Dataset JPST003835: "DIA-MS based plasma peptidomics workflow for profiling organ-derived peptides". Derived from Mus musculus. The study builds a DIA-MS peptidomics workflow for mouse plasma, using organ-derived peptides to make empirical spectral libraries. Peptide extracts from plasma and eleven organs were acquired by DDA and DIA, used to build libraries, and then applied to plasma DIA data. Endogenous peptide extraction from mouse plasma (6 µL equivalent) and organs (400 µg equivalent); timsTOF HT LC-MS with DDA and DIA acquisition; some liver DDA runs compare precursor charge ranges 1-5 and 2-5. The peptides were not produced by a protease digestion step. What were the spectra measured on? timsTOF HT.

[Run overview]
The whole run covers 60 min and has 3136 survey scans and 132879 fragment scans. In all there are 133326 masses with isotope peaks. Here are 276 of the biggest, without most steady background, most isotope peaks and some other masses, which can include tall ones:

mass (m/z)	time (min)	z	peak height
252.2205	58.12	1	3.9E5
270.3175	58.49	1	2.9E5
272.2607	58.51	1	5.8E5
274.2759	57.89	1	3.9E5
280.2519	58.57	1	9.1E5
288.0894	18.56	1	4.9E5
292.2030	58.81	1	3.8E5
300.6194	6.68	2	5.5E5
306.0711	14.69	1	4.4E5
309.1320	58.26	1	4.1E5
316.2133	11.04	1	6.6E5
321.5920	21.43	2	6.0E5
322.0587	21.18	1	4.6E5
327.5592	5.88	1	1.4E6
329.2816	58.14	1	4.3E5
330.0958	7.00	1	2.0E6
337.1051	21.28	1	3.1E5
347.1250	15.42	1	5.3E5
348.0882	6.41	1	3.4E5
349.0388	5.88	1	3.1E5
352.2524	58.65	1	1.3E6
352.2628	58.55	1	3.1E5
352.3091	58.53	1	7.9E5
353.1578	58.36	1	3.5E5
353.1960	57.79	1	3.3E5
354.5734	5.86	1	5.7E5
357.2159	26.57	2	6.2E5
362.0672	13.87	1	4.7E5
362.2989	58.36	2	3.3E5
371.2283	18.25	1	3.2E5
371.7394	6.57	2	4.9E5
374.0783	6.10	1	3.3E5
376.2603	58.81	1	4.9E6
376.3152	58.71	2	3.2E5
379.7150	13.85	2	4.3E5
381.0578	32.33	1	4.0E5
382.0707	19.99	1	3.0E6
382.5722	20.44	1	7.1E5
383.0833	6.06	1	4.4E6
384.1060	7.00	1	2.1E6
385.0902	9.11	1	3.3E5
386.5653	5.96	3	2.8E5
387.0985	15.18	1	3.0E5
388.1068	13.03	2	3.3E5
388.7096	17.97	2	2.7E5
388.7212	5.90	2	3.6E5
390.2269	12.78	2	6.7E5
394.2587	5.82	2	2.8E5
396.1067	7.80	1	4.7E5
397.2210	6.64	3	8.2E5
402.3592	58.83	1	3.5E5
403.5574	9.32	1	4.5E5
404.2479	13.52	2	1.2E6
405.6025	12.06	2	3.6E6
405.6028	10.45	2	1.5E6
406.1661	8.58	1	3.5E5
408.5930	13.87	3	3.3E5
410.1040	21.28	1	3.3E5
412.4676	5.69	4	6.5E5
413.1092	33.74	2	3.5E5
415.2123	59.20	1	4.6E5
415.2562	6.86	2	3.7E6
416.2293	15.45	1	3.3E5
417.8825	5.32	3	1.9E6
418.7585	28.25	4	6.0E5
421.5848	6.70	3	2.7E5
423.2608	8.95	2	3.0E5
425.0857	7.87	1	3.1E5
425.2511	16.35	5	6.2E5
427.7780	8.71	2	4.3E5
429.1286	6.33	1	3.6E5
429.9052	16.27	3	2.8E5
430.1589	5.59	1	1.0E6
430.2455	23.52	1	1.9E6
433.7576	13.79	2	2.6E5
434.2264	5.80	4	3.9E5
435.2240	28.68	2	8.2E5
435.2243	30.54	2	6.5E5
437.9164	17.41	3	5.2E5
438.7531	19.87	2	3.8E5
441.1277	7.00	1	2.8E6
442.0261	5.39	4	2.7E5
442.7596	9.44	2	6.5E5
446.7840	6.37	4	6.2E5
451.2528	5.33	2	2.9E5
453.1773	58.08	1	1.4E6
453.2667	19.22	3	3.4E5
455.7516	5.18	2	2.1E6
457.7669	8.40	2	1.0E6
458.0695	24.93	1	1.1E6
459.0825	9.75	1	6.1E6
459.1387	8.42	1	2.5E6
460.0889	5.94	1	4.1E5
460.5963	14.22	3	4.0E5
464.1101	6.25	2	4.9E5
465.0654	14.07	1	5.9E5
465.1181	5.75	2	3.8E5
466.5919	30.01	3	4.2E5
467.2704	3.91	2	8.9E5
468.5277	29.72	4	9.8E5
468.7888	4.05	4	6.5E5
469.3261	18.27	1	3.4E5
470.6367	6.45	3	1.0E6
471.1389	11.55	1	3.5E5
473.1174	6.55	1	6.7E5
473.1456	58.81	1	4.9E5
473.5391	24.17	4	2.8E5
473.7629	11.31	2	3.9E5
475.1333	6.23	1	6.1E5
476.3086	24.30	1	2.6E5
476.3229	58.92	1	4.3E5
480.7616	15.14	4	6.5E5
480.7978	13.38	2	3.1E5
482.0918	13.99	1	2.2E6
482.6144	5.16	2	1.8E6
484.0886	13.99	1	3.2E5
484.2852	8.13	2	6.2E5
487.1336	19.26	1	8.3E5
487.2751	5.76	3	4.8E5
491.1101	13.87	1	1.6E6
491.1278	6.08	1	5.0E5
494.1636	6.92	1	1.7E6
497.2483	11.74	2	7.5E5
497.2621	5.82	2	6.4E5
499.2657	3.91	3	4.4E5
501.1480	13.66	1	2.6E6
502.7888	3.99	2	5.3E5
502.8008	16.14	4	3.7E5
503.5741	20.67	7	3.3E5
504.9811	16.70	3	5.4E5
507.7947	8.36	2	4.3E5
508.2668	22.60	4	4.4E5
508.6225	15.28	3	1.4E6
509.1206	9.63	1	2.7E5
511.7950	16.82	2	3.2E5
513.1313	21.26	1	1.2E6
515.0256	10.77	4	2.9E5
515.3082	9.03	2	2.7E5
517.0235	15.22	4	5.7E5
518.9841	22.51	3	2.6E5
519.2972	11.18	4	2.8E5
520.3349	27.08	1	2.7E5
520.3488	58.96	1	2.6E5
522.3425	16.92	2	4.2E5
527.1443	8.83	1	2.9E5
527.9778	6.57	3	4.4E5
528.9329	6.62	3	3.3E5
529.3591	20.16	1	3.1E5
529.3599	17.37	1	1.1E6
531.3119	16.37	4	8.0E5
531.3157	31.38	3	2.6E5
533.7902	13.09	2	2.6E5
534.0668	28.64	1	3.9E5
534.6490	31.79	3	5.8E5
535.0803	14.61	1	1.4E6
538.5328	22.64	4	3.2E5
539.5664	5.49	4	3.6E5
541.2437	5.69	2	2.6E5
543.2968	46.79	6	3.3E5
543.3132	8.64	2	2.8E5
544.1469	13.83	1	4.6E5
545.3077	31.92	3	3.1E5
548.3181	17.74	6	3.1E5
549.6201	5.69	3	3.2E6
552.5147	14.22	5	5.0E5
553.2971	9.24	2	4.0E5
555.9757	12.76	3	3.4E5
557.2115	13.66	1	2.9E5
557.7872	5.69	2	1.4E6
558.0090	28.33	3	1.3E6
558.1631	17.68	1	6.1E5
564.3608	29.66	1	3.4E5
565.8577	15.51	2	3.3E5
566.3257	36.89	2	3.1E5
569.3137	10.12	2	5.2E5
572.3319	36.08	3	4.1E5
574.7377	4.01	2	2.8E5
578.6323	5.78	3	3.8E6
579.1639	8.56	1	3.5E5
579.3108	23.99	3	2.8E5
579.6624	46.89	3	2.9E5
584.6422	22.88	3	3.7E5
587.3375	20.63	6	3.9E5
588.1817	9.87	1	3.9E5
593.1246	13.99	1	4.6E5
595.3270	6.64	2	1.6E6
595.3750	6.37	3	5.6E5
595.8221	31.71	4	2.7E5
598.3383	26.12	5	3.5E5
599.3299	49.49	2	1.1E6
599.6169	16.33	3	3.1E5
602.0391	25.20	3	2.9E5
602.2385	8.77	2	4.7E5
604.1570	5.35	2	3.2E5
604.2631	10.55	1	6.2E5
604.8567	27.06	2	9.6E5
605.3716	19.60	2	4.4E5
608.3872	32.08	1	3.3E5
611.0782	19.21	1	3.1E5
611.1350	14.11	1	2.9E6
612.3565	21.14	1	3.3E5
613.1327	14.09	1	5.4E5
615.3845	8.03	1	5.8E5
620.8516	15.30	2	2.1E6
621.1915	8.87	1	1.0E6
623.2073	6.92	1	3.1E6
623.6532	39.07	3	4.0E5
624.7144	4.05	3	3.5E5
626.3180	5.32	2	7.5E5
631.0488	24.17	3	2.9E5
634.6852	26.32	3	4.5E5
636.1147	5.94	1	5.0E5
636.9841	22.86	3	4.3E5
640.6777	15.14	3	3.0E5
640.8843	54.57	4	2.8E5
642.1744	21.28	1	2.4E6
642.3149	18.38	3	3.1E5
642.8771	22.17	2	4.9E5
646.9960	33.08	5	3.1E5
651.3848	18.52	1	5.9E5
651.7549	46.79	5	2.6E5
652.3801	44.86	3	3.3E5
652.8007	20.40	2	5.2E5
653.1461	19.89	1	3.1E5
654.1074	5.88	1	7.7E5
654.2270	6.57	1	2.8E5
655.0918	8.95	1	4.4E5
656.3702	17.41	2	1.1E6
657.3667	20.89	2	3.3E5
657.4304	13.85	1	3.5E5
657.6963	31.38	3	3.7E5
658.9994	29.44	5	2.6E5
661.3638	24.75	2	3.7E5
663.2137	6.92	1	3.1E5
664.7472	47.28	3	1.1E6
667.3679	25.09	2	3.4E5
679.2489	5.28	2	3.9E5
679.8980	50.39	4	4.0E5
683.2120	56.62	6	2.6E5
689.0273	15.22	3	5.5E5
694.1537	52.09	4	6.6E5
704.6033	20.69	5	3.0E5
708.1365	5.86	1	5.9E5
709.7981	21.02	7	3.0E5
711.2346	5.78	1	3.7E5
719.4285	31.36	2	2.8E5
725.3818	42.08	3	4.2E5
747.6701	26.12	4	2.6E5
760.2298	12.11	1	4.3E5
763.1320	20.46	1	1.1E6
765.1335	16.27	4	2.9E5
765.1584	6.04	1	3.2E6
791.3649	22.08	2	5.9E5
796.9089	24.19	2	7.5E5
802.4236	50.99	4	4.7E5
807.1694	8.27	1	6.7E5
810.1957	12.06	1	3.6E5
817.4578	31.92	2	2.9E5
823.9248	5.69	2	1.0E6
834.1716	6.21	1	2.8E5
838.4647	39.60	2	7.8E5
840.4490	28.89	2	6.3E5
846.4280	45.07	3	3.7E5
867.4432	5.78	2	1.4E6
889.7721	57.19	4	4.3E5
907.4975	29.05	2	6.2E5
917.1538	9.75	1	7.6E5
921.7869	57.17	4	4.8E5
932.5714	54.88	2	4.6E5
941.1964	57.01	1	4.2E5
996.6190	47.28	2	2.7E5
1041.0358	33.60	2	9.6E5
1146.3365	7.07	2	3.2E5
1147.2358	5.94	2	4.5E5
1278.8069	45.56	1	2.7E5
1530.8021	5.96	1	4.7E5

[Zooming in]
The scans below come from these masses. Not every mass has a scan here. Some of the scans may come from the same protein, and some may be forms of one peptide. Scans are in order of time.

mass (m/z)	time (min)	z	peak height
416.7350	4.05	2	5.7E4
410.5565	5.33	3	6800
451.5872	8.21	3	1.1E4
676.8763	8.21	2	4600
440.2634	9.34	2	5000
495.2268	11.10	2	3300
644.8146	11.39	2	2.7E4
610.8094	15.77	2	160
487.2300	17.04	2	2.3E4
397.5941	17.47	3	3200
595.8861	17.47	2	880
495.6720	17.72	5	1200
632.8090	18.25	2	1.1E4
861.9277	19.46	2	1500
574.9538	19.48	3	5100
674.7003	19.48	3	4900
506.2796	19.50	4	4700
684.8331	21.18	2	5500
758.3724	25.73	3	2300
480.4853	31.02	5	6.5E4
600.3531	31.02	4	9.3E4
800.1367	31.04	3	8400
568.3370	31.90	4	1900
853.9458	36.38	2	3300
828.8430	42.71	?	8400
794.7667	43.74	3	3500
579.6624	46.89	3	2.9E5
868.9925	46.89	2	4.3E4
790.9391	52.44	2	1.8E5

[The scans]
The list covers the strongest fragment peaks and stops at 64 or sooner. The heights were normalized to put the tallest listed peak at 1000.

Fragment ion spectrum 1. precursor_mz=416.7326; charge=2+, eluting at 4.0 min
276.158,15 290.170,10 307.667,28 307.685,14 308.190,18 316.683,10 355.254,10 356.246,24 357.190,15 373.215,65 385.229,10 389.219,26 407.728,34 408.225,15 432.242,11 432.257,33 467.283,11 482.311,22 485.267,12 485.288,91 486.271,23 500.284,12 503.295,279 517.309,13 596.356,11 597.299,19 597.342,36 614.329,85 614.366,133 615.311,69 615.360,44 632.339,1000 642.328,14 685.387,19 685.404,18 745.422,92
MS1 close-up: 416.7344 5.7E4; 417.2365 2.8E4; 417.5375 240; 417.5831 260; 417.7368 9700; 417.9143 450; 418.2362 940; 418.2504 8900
Best match: SLEARKE (very likely)
Marked peaks: y2 276.16 | y3 432.26 | y4 503.30 | y5 632.34 | y6 745.42 | y6++ 373.22 | b6 685.40 | y4-H2O 485.29 | y4-NH3 486.27 | y5-H2O 614.33 | y5-NH3 615.31 | y5-H2O++ 307.67 | p-H2O++ 407.73 | internal EAR 357.19

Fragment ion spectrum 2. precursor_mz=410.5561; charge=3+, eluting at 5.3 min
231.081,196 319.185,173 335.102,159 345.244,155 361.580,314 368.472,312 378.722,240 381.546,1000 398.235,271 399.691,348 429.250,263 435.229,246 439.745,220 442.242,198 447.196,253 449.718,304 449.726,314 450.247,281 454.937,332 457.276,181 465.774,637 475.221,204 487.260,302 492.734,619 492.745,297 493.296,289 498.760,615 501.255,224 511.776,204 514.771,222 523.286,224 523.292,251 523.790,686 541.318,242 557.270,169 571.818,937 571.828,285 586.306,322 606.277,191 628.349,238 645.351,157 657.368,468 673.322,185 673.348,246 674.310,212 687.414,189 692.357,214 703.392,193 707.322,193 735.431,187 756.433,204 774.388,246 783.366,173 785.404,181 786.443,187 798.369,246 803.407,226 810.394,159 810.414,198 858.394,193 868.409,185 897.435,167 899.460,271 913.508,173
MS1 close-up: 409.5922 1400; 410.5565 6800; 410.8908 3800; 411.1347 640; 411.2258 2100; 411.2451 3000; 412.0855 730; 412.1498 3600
Best match: SKDLSASAHSKV (very likely)
Source protein: Ubiquitin-conjugating enzyme E2 variant 3 (Uevld, Q3U1V6)
Marked peaks: y5 541.32 | y6 628.35 | y9++ 450.25 | y11++ 571.82 | y11+++ 381.55 | b9 897.44 | b10++ 492.75 | y5-H2O 523.29 | y10-H2O++ 498.76

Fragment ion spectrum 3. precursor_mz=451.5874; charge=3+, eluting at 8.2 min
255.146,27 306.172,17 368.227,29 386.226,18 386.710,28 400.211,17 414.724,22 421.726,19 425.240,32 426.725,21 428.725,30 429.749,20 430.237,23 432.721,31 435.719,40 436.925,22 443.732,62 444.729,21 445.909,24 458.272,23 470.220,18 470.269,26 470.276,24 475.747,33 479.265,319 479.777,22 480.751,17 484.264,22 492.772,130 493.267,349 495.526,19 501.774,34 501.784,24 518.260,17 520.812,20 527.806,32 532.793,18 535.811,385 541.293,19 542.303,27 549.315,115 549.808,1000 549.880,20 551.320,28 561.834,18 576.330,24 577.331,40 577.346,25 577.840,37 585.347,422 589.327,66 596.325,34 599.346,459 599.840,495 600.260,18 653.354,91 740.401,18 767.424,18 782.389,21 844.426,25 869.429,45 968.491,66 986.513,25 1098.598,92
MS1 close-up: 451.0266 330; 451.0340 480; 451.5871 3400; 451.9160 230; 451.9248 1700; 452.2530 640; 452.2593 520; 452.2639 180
Best match: SARARAGESVLVH (near certain)
Source protein: Quinone oxidoreductase (Cryz, P47199)
Marked peaks: y2 255.15 | y3 368.23 | y7 740.40 | y9++ 484.26 | b8++ 400.21 | b9++ 443.73 | b10++ 493.27 | b11 1098.60 | b11++ 549.81 | b12++ 599.35 | y9-NH3++ 475.75 | y11-NH3++ 589.33 | b6-NH3 596.33 | b7-NH3 653.35 | b8-NH3 782.39 | b9-NH3 869.43 | b10-NH3 968.49 | b11-NH3++ 541.29 | p-NH3+++ 445.91

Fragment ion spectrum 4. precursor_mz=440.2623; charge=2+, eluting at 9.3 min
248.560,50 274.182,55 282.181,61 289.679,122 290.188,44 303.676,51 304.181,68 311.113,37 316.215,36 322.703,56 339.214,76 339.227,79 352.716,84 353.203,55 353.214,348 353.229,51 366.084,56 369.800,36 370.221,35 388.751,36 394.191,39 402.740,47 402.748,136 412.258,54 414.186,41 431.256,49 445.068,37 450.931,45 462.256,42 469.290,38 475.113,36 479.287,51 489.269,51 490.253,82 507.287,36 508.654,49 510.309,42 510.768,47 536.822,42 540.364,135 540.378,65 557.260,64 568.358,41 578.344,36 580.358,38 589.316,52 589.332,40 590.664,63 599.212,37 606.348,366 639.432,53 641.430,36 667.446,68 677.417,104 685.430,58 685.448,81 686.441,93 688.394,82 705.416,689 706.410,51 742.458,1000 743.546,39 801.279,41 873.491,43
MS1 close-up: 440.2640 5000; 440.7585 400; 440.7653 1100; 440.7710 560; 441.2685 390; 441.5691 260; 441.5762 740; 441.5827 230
Best match: HGGRVVVVG (near certain)
Source protein: Quinone oxidoreductase (Cryz, P47199)
Marked peaks: y7 685.43 | y8 742.46 | b5 507.29 | b6 606.35 | b6++ 303.68 | b7 705.42 | b7++ 353.21 | b8++ 402.75 | b5-H2O 489.27 | b5-NH3 490.25 | b6-NH3 589.32 | b7-NH3 688.39 | a5 479.29 | a7 677.42 | p-H2O++ 431.26 | internal GGRV 370.22

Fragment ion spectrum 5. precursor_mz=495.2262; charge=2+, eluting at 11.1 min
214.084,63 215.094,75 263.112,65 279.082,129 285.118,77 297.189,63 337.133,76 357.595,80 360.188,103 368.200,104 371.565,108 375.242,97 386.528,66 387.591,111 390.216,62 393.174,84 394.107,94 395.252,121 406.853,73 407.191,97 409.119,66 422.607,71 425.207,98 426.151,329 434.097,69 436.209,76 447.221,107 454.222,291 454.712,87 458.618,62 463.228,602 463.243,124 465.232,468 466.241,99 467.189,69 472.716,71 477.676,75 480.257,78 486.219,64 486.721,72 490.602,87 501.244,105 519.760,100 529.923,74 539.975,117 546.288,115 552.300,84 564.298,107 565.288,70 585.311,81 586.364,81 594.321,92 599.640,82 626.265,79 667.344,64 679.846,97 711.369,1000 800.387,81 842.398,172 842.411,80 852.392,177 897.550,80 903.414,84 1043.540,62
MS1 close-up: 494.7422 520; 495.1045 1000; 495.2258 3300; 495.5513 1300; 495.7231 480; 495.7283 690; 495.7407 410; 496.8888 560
Best match: M[+15.9949]MFVKSSGS (very likely); else MM[+15.9949]FVKSSGS (long shot)
Same sequence; the site is what is uncertain.
Source protein: Small acidic protein (Smap, Q9R0P4)
Marked peaks (top candidate): y4 337.13 | y5 465.23 | y6 564.30 | y7 711.37 | y8 842.41 | b2 279.08 | b3 426.15 | y5-H2O 447.22 | y6-H2O 546.29 | p-CH4SO++ 463.23 | p-H2O++ 486.22 | p-NH3++ 486.72 | internal KSSG 360.19 | internal FVK 375.24

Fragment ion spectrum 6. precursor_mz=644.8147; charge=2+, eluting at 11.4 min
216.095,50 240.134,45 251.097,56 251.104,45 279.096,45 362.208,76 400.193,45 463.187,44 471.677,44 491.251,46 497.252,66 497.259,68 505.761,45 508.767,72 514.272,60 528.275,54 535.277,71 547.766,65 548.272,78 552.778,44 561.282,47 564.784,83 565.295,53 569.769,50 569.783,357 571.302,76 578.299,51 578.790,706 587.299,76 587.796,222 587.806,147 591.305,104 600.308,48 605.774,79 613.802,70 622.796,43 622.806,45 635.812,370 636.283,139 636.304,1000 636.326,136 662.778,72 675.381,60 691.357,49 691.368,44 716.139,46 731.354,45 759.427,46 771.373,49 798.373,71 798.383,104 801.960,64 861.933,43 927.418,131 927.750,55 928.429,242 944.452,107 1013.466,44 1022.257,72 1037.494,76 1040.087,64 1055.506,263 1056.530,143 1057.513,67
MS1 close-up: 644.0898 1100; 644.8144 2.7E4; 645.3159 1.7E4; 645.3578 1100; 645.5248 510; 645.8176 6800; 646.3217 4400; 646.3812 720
Best match: DYYRSLEKTN (near certain)
Source protein: Bifunctional 3'-phosphoadenosine 5'-phosphosulfate synthase 2 (Papss2, O88428)
Marked peaks: y3 362.21 | y4 491.25 | y6 691.36 | y8++ 505.76 | y9++ 587.30 | b2 279.10 | b6 798.38 | b7 927.42 | b8 1055.51 | b9++ 578.79 | y2-H2O 216.10 | y8-NH3++ 497.25 | y9-H2O++ 578.30 | b8-H2O 1037.49 | b9-H2O++ 569.78 | a2 251.10 | p-H2O++ 635.81 | p-NH3++ 636.30

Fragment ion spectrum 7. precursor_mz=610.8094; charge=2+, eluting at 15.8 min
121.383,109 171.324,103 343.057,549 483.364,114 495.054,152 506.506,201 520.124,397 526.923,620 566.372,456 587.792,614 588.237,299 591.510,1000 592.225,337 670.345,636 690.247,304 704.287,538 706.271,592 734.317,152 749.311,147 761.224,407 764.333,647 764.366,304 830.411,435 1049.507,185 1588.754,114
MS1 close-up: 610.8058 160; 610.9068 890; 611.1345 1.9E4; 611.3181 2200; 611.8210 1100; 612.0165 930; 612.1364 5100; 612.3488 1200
Best match: no peptide assigned

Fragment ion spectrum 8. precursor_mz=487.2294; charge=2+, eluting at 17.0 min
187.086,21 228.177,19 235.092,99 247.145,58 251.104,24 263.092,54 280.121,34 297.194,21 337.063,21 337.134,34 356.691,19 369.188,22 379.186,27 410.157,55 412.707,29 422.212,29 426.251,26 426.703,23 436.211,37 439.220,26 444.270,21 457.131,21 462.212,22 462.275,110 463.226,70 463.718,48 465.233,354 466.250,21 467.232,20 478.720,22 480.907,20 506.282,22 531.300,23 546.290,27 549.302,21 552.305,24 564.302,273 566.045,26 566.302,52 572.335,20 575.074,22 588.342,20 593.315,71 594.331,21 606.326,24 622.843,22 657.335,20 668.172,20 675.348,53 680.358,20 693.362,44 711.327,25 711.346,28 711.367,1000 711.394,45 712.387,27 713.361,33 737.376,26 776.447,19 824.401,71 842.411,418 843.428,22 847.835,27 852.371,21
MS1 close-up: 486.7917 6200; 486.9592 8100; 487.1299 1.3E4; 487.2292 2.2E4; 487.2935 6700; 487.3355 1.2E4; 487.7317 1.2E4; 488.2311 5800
Relative to scan 5, the neutral mass is about 15.99 Da lighter. Shared peaks include scan 5's y4, y5, y6, y7 and y8. Moved by the same mass: that scan's b2 to 263.09, b3 to 410.16.
Best match: MMFVKSSGS (near certain)
Source protein: Small acidic protein (Smap, Q9R0P4)
Marked peaks: y4 337.13 | y5 465.23 | y6 564.30 | y7 711.37 | y8 842.41 | b2 263.09 | b3 410.16 | y6-H2O 546.29 | y7-H2O 693.36 | y8-H2O 824.40 | y8-H2O++ 412.71 | a2 235.09 | p-NH3++ 478.72 | internal FV 247.15 | internal FVKS 462.28 | internal MFVK 506.28

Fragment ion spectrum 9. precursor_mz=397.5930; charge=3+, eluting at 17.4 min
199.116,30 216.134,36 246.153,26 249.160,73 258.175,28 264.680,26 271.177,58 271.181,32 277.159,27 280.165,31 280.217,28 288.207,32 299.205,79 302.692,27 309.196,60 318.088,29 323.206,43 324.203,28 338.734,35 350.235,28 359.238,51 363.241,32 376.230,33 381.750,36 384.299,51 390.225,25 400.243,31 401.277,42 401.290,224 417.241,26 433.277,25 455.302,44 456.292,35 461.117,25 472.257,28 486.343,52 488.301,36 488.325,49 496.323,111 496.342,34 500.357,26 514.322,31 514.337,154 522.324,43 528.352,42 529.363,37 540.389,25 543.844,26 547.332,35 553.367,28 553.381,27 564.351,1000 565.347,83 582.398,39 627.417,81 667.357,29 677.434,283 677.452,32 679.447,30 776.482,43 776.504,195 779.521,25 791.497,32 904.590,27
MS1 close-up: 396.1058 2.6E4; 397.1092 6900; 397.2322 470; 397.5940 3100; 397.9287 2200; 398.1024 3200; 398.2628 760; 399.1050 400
Best match: SKAKVIYLIR (near certain)
Source protein: Sulfotransferase 2A6 (Sult2a6, B2RVI8) (or a close relative)
Marked peaks: y2 288.21 | y3 401.29 | y4 564.35 | y5 677.43 | y6 776.50 | y7 904.59 | y8++ 488.33 | b2 216.13 | b5 514.34 | b6 627.42 | y2-NH3 271.18 | y4-NH3 547.33 | b5-H2O 496.32 | b5-NH3++ 249.16 | a5 486.34

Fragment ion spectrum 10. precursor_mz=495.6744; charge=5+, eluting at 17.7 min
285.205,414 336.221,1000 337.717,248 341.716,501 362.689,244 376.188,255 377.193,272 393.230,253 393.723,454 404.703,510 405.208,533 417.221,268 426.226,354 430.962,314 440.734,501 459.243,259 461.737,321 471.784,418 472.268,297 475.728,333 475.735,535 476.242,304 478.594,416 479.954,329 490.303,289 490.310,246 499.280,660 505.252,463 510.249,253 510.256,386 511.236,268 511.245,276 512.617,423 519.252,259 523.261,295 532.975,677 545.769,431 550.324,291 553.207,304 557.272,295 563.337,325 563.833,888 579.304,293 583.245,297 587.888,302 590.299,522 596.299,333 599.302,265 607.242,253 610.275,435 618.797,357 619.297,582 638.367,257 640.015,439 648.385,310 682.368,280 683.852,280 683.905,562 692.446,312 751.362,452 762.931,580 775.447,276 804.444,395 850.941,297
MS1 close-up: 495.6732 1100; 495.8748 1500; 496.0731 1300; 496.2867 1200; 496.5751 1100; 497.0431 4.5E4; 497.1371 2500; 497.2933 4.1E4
Best match: [+42.0106]-MIRNGHGAASAAGLKGPGDQRIVR (very likely)
Source protein: Ethanolamine-phosphate cytidylyltransferase (Pcyt2, Q922E4)
Marked peaks: y5++ 336.22 | y9++ 499.28 | y10++ 563.34 | y12++ 648.39 | y13++ 683.91 | y14+++ 479.95 | y15++ 762.93 | y20+++ 640.02 | b6 751.36 | b6++ 376.19 | b7++ 404.70 | b9++ 475.74 | b10++ 519.25 | b12++ 590.30 | b13++ 618.80 | b5-H2O 596.30 | b10-H2O++ 510.25 | b11-H2O++ 545.77 | b13-NH3++ 610.28 | b7++ iso1 405.21

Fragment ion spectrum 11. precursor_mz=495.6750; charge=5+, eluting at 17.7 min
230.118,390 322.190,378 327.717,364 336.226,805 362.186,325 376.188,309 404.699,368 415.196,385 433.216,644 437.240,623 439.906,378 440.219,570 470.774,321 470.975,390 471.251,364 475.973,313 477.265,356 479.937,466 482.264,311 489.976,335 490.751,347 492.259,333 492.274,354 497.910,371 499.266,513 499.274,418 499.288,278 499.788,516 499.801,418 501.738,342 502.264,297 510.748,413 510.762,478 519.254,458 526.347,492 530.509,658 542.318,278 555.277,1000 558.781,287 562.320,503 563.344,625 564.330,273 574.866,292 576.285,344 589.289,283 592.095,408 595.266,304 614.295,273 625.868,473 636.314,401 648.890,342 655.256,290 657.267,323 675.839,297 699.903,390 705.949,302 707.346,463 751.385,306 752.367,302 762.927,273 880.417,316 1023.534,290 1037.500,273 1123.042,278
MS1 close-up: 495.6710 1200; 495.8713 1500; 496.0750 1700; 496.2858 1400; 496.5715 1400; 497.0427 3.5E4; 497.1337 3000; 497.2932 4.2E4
The same precursor as scan 10 and at about the same time. Shared peaks include that scan's b6++, b7++, b10++, y5++, y9++ and y15++.
Best match: [+42.0106]-MIRNGHGAASAAGLKGPGDQRIVR (very likely)
Source protein: Ethanolamine-phosphate cytidylyltransferase (Pcyt2, Q922E4)
Marked peaks: y5++ 336.23 | y8++ 470.77 | y9++ 499.27 | y15++ 762.93 | b6 751.39 | b6++ 376.19 | b7++ 404.70 | b8++ 440.22 | b10 1037.50 | b10++ 519.25 | y4-NH3 526.35 | b10-NH3++ 510.75 | p-NH3^5 492.26

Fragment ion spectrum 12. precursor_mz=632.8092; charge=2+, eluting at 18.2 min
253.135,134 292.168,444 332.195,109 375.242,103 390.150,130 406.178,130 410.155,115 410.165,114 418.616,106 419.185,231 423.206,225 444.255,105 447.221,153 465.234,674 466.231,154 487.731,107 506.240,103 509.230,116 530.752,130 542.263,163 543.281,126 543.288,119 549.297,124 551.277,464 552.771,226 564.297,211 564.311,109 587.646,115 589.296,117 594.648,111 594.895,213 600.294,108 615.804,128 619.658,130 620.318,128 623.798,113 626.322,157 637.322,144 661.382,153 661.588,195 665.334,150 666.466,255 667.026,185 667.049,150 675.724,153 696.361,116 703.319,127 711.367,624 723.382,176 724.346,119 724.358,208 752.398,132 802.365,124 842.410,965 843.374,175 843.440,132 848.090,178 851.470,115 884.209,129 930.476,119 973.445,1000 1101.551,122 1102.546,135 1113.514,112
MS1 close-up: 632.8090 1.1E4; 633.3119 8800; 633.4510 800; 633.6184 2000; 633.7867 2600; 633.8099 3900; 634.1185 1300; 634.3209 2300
Relative to scan 8, the neutral mass is about 291.16 Da heavier. Shared peaks include scan 8's y5, y6, y7 and y8.
Best match: YKMMFVKSSGS (near certain)
Source protein: Small acidic protein (Smap, Q9R0P4)
Marked peaks: y5 465.23 | y6 564.30 | y7 711.37 | y8 842.41 | y9 973.45 | y10 1101.55 | y10++ 551.28 | b2 292.17 | b3 423.21 | b9 1102.55 | y5-H2O 447.22 | y10-H2O++ 542.26 | b3-NH3 406.18 | p-H2O++ 623.80 | internal FVK 375.24 | internal MMF 410.16 | internal MMFV 509.23

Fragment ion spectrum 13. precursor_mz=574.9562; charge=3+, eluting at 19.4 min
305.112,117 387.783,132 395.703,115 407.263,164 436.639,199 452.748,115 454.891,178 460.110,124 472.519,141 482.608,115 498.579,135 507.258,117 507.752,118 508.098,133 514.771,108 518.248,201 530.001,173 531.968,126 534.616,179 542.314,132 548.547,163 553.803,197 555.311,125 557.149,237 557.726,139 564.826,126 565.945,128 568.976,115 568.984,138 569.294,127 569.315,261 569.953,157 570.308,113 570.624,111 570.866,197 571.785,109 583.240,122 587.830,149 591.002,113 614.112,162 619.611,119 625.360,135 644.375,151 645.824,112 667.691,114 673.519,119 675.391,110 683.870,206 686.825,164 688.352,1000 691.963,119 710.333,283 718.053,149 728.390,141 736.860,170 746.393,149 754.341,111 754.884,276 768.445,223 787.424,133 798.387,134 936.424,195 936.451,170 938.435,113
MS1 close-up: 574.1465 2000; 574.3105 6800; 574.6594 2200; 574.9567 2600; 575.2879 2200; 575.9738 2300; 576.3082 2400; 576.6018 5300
Best match: KEPEPEPEVPDTKLD (very likely)
Source protein: Small ribosomal subunit protein uS5m (Mrps5, Q99N87)
Marked peaks: y6 688.35 | y7 787.42 | y9++ 507.26 | y10++ 571.79 | b6 710.33 | b8 936.42 | b9++ 518.25

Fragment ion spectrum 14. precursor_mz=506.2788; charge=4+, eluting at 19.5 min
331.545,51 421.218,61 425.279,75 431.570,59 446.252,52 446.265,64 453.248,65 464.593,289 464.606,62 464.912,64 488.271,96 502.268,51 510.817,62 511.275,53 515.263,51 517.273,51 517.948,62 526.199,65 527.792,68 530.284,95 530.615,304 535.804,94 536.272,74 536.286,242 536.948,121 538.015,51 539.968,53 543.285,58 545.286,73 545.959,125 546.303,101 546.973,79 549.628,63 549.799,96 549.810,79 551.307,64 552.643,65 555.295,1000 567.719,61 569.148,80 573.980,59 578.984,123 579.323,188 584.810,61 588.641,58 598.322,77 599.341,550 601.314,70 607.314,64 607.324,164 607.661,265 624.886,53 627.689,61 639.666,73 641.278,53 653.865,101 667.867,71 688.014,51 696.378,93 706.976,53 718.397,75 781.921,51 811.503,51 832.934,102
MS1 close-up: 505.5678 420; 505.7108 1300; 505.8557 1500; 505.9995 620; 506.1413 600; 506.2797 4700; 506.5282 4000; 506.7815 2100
Best match: SARARAGESVLVHGASGGVGLA (very likely)
Source protein: Quinone oxidoreductase (Cryz, P47199)
Marked peaks: y18+++ 546.30 | b11++ 549.80 | b12++ 599.34 | b13++ 667.87 | b14++ 696.38 | b14+++ 464.59 | b15+++ 488.27 | b16+++ 517.27 | b17+++ 536.29 | b18+++ 555.30 | b20+++ 607.32 | b20+++ iso1 607.66

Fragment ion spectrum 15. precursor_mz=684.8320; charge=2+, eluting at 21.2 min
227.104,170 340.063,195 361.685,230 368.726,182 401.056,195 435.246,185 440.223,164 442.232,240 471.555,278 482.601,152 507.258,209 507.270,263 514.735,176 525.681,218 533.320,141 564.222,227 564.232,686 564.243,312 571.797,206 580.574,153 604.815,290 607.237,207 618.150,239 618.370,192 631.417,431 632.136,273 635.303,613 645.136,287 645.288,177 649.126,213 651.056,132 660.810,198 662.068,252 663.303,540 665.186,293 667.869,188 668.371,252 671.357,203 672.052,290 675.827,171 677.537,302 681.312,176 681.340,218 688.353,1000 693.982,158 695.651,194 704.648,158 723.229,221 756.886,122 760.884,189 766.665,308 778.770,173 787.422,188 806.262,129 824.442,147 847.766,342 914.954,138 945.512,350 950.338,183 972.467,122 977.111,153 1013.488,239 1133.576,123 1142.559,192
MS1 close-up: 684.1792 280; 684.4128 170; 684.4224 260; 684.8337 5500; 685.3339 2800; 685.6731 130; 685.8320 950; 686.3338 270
Against scan 13, this peptide measures about 354.20 Da lighter. The peaks in common include scan 13's y6, y7 and y9++.
Best match: EPEPEVPDTKLD (very likely)
Source protein: Small ribosomal subunit protein uS5m (Mrps5, Q99N87)
Marked peaks: y6 688.35 | y7 787.42 | y9++ 507.26 | y10 1142.56 | b2 227.10 | b6 681.31 | b5-H2O 564.23 | b6-H2O 663.30 | p-H2O++ 675.83 | internal PDTK 442.23

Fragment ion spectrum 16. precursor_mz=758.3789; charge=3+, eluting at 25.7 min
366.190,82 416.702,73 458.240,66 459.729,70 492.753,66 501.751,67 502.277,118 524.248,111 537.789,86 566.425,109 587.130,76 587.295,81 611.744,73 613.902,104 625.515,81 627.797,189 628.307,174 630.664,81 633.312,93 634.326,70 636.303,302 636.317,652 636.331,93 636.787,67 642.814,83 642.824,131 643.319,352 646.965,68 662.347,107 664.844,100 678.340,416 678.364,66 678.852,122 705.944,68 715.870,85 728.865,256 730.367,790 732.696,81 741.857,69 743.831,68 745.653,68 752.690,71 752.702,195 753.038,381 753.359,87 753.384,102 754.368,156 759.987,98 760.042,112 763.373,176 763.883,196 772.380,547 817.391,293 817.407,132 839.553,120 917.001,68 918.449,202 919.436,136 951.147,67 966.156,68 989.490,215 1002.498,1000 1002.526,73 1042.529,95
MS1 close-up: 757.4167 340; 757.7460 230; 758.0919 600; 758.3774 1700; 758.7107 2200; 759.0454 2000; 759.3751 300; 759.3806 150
Best match: SSGPFREAGLPGQATSPMGRVNG (very likely)
Source protein: Atypical kinase COQ8A, mitochondrial (Coq8a, Q60936)
Marked peaks: y5 502.28 | y6 633.31 | y7 730.37 | y8 817.39 | y9 918.45 | y9++ 459.73 | y10 989.49 | y13++ 636.32 | b8++ 416.70 | b10 1002.50 | b10++ 501.75 | b13++ 642.82 | b14++ 678.34 | b15++ 728.87 | b16++ 772.38 | b21++ 1042.53 | y13-NH3++ 627.80 | b10-H2O++ 492.75 | b16-H2O++ 763.37 | p-NH3+++ 752.70 | p-NH3+++ iso1 753.04

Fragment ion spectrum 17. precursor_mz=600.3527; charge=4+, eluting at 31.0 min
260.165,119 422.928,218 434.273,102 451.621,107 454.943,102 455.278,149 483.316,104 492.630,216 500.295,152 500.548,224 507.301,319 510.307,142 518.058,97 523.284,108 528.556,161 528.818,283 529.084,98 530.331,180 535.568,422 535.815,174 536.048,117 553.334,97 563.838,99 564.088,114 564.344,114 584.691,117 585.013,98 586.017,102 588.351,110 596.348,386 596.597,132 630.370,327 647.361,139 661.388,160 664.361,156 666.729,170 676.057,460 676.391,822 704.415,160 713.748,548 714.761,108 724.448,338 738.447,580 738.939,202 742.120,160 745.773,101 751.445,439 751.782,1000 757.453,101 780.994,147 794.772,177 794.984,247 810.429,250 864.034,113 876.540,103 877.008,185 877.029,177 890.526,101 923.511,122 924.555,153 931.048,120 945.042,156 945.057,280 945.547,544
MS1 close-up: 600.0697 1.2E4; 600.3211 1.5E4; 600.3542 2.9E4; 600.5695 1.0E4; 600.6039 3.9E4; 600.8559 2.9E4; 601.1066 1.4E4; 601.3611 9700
Best match: [+42.0106]-AEARKRRELLPLIYHHLLQ (very likely)
Source protein: Treacle protein (Tcof1, O08784)
Marked peaks: y2 260.17 | y4 510.31 | y5 647.36 | y6 810.43 | y7 923.51 | b11+++ 454.94 | b12++ 738.45 | b12+++ 492.63 | b13++ 794.98 | b13+++ 530.33 | b14+++ 584.69 | b15++ 945.04 | b15+++ 630.37 | b16+++ 676.06 | b17+++ 713.75 | b18+++ 751.45 | b11+++ iso1 455.28 | b16+++ iso1 676.39 | b18+++ iso1 751.78

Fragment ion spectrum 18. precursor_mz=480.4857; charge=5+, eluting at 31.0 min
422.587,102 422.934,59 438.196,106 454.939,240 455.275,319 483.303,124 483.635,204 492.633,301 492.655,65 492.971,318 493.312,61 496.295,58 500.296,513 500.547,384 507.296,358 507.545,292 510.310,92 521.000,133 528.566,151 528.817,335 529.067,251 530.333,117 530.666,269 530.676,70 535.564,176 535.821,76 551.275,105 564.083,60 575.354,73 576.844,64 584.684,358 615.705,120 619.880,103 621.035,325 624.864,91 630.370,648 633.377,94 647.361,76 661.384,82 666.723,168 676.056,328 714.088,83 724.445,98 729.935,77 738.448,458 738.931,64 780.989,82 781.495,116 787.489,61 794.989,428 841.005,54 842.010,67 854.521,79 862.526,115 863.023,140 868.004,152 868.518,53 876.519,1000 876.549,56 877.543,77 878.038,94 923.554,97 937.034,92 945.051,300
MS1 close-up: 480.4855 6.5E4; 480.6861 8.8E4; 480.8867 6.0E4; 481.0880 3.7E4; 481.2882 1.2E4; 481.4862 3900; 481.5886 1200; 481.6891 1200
The same neutral mass as scan 17, at another charge and at about the same time. The peaks in common include that scan's b13++, b13+++, b14+++, b15++, b15+++, b16+++, y4 and y5.
Best match: [+42.0106]-AEARKRRELLPLIYHHLLQ (very likely)
Source protein: Treacle protein (Tcof1, O08784)
Marked peaks: y4 510.31 | y5 647.36 | b10++ 633.38 | b10+++ 422.59 | b11+++ 454.94 | b12++ 738.45 | b12+++ 492.63 | b13++ 794.99 | b13+++ 530.33 | b14++ 876.52 | b14+++ 584.68 | b15++ 945.05 | b15+++ 630.37 | b16+++ 676.06 | b10-NH3++ 624.86 | b12-NH3++ 729.94 | b14-NH3++ 868.00 | internal IYHH 551.28 | b11+++ iso1 455.28 | b12+++ iso1 492.97

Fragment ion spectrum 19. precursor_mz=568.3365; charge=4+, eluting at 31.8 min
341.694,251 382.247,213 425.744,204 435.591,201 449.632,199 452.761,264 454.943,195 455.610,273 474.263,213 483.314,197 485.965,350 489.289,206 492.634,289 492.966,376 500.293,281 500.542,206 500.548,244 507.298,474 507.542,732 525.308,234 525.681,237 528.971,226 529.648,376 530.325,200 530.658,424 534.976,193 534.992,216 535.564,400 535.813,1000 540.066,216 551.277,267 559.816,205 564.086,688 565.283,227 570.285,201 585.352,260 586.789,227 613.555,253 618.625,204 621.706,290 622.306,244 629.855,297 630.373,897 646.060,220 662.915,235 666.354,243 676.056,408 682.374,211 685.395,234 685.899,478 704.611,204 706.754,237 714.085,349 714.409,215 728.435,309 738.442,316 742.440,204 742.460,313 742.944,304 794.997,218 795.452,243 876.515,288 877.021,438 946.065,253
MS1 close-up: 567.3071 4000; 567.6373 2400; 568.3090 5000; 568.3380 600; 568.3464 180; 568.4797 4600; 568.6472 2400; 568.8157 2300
Against scan 17, this peptide measures about 128.06 Da lighter. Recurring here: scan 17's b11+++, b12++, b12+++, b13++, b13+++, b15+++ and b16+++. Shifted by that mass: scan 17's y4 to 382.25 (y3 here), y6 to 682.37 (y5 here), y7 to 795.45 (y6 here).
Best match: [+42.0106]-AEARKRRELLPLIYHHLL (likely)
Source protein: Treacle protein (Tcof1, O08784), if the peptide is right
Marked peaks: y3 382.25 | y5 682.37 | y6 795.45 | b11+++ 454.94 | b12++ 738.44 | b12+++ 492.63 | b13++ 795.00 | b13+++ 530.33 | b14++ 876.52 | b15+++ 630.37 | b16+++ 676.06 | p-NH3++++ 564.09 | internal IYHH 551.28 | b12+++ iso1 492.97 | b14++ iso1 877.02

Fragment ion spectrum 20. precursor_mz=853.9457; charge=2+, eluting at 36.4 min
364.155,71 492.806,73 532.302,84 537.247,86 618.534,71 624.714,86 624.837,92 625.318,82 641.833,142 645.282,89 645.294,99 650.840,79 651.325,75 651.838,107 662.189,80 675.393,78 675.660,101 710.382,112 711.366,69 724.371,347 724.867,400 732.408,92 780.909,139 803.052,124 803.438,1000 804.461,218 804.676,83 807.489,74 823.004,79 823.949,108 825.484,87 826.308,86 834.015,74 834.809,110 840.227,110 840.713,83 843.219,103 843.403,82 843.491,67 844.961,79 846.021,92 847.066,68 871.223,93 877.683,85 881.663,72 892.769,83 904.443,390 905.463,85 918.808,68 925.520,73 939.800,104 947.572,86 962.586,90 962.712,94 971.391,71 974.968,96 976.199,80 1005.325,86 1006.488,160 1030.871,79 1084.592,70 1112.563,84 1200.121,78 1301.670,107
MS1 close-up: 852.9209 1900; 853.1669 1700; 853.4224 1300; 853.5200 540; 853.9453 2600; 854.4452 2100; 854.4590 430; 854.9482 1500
Best match: AEYLRVAPPSSEFIGA (very likely)
Source protein: Epidermal growth factor receptor (Egfr, Q01279)
Marked peaks: y9 904.44 | b3 364.16 | b6 732.41 | b7 803.44 | b10 1084.59 | b12++ 650.84 | b13++ 724.37 | b14++ 780.91 | b12-H2O++ 641.83 | internal PPSSEF 645.29 | b13++ iso1 724.87

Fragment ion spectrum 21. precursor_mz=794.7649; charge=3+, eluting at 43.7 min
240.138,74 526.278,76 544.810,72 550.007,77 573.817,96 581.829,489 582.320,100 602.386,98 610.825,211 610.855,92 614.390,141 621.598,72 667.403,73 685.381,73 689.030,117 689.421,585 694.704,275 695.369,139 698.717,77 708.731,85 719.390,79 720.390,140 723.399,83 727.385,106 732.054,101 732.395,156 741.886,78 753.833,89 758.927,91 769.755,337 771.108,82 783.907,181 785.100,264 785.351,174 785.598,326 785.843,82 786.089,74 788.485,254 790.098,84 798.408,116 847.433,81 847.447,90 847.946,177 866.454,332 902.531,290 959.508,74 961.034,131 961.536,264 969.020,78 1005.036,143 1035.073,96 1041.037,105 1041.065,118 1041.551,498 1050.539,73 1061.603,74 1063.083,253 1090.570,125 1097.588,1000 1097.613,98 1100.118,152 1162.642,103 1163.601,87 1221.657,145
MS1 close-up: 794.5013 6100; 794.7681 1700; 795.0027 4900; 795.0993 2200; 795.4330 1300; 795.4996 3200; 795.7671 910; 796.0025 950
Best match: SVAGFTRFPSLGPYNVSKTALLG (near certain)
Source protein: Dehydrogenase/reductase SDR family member 4 (Dhrs4, Q99LB2)
Marked peaks: y6 602.39 | y7 689.42 | y8 788.49 | y9 902.53 | y11 1162.64 | y11++ 581.83 | y15++ 758.93 | y18++ 961.03 | y20++ 1063.08 | b7 719.39 | b8 866.45 | b10 1050.54 | b11 1163.60 | b11++ 582.32 | b12++ 610.83 | b16++ 847.43 | b20++ 1041.04 | b21++ 1097.59 | b3-H2O 240.14 | y18++ iso1 961.54

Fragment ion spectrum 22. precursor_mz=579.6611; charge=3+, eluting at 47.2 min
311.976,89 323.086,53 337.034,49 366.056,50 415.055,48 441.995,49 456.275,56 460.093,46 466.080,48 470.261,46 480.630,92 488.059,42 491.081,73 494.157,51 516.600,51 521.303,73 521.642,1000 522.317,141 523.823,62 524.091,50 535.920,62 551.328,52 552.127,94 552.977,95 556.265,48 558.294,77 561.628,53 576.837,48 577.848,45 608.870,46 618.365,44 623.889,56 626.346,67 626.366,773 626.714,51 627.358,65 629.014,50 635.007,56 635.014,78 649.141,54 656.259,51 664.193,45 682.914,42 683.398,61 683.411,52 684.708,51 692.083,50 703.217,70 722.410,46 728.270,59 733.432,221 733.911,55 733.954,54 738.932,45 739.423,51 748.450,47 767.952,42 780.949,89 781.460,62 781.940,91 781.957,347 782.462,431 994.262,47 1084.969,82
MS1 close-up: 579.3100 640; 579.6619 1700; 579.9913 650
Best match: SSPTIPSRLYSLLFR (near certain)
Source protein: Cytochrome b-c1 complex subunit 9 (Uqcr10, Q8R1I1)
Marked peaks: y7++ 456.28 | y9++ 577.85 | y10++ 626.37 | y11++ 682.91 | y12++ 733.43 | y13++ 781.96 | y13+++ 521.64 | b9++ 470.26 | b14++ 781.94 | y5-NH3 618.37 | y11++ iso1 683.41 | y13++ iso1 782.46

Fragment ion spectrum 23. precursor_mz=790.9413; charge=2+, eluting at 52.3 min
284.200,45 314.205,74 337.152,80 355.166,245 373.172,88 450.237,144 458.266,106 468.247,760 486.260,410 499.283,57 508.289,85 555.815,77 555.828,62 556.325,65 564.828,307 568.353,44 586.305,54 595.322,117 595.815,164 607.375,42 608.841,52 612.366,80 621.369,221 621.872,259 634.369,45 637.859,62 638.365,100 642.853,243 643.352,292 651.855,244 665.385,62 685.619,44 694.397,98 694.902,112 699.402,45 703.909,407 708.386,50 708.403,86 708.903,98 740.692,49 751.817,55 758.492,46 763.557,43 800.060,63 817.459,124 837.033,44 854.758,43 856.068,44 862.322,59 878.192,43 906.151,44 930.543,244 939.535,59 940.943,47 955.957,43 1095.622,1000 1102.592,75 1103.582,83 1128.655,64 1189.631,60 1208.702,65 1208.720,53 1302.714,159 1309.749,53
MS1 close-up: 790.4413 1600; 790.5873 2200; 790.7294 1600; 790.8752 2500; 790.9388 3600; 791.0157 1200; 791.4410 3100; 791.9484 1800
Best match: SSPTIPSRLYSLLF (near certain)
Source protein: Cytochrome b-c1 complex subunit 9 (Uqcr10, Q8R1I1)
Marked peaks: y9 1095.62 | y10 1208.70 | y11 1309.75 | y12++ 703.91 | b4 373.17 | b5 486.26 | b9 939.54 | b10 1102.59 | b11 1189.63 | b11++ 595.32 | b12 1302.71 | b12++ 651.86 | b13++ 708.40 | y12-H2O++ 694.90 | b4-H2O 355.17 | b5-H2O 468.25 | b11-H2O++ 586.31 | b12-H2O++ 642.85 | b12-NH3++ 643.35 | b13-H2O++ 699.40 | a5 458.27 | b13++ iso1 708.90

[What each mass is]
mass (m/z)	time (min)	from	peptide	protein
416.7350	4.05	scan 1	SLEARKE	-
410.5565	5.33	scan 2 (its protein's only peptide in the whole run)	SKDLSASAHSKV	Uevld (rests on one peptide)
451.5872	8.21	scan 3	SARARAGESVLVH	Cryz
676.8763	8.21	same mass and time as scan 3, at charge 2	SARARAGESVLVH	Cryz
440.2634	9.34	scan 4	HGGRVVVVG	Cryz
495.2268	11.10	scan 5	M[+15.9949]MFVKSSGS (site uncertain)	Smap
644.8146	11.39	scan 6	DYYRSLEKTN	Papss2
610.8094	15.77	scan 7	unknown	-
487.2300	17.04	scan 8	MMFVKSSGS	Smap
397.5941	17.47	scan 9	SKAKVIYLIR	Sult2a6 (or a close relative)
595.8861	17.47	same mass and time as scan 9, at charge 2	SKAKVIYLIR	Sult2a6 (or a close relative)
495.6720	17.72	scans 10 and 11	[+42.0106]-MIRNGHGAASAAGLKGPGDQRIVR	Pcyt2
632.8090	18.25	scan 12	YKMMFVKSSGS	Smap
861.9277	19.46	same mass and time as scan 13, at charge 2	KEPEPEPEVPDTKLD	Mrps5
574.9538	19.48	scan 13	KEPEPEPEVPDTKLD	Mrps5
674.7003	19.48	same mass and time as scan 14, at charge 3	SARARAGESVLVHGASGGVGLA	Cryz
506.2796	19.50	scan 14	SARARAGESVLVHGASGGVGLA	Cryz
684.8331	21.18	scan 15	EPEPEVPDTKLD	Mrps5
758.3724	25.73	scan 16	SSGPFREAGLPGQATSPMGRVNG	Coq8a
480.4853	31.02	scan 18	[+42.0106]-AEARKRRELLPLIYHHLLQ	Tcof1
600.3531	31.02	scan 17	[+42.0106]-AEARKRRELLPLIYHHLLQ	Tcof1
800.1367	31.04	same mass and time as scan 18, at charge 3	[+42.0106]-AEARKRRELLPLIYHHLLQ	Tcof1
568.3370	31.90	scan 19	[+42.0106]-AEARKRRELLPLIYHHLL (uncertain)	Tcof1, if the peptide is right
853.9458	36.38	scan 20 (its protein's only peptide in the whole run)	AEYLRVAPPSSEFIGA	Egfr (rests on one peptide)
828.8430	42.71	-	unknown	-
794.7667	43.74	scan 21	SVAGFTRFPSLGPYNVSKTALLG	Dhrs4
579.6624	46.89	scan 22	SSPTIPSRLYSLLFR	Uqcr10
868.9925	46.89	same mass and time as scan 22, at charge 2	SSPTIPSRLYSLLFR	Uqcr10
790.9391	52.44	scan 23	SSPTIPSRLYSLLF	Uqcr10

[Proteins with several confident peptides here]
- Scans 3, 4 and 14: 3 peptides of Quinone oxidoreductase (Cryz, P47199). These scans cover residues 143-164 and 241-249 of its 331 residues.
- Scans 5, 8 and 12: 2 peptides of Small acidic protein (Smap, Q9R0P4). These scans cover residues 171-181 of its 181 residues.
- Scans 13 and 15: 2 peptides of Small ribosomal subunit protein uS5m (Mrps5, Q99N87). These scans cover residues 395-409 of its 432 residues.
- Scans 22 and 23: 2 peptides of Cytochrome b-c1 complex subunit 9 (Uqcr10, Q8R1I1). These scans cover residues 2-16 of its 64 residues.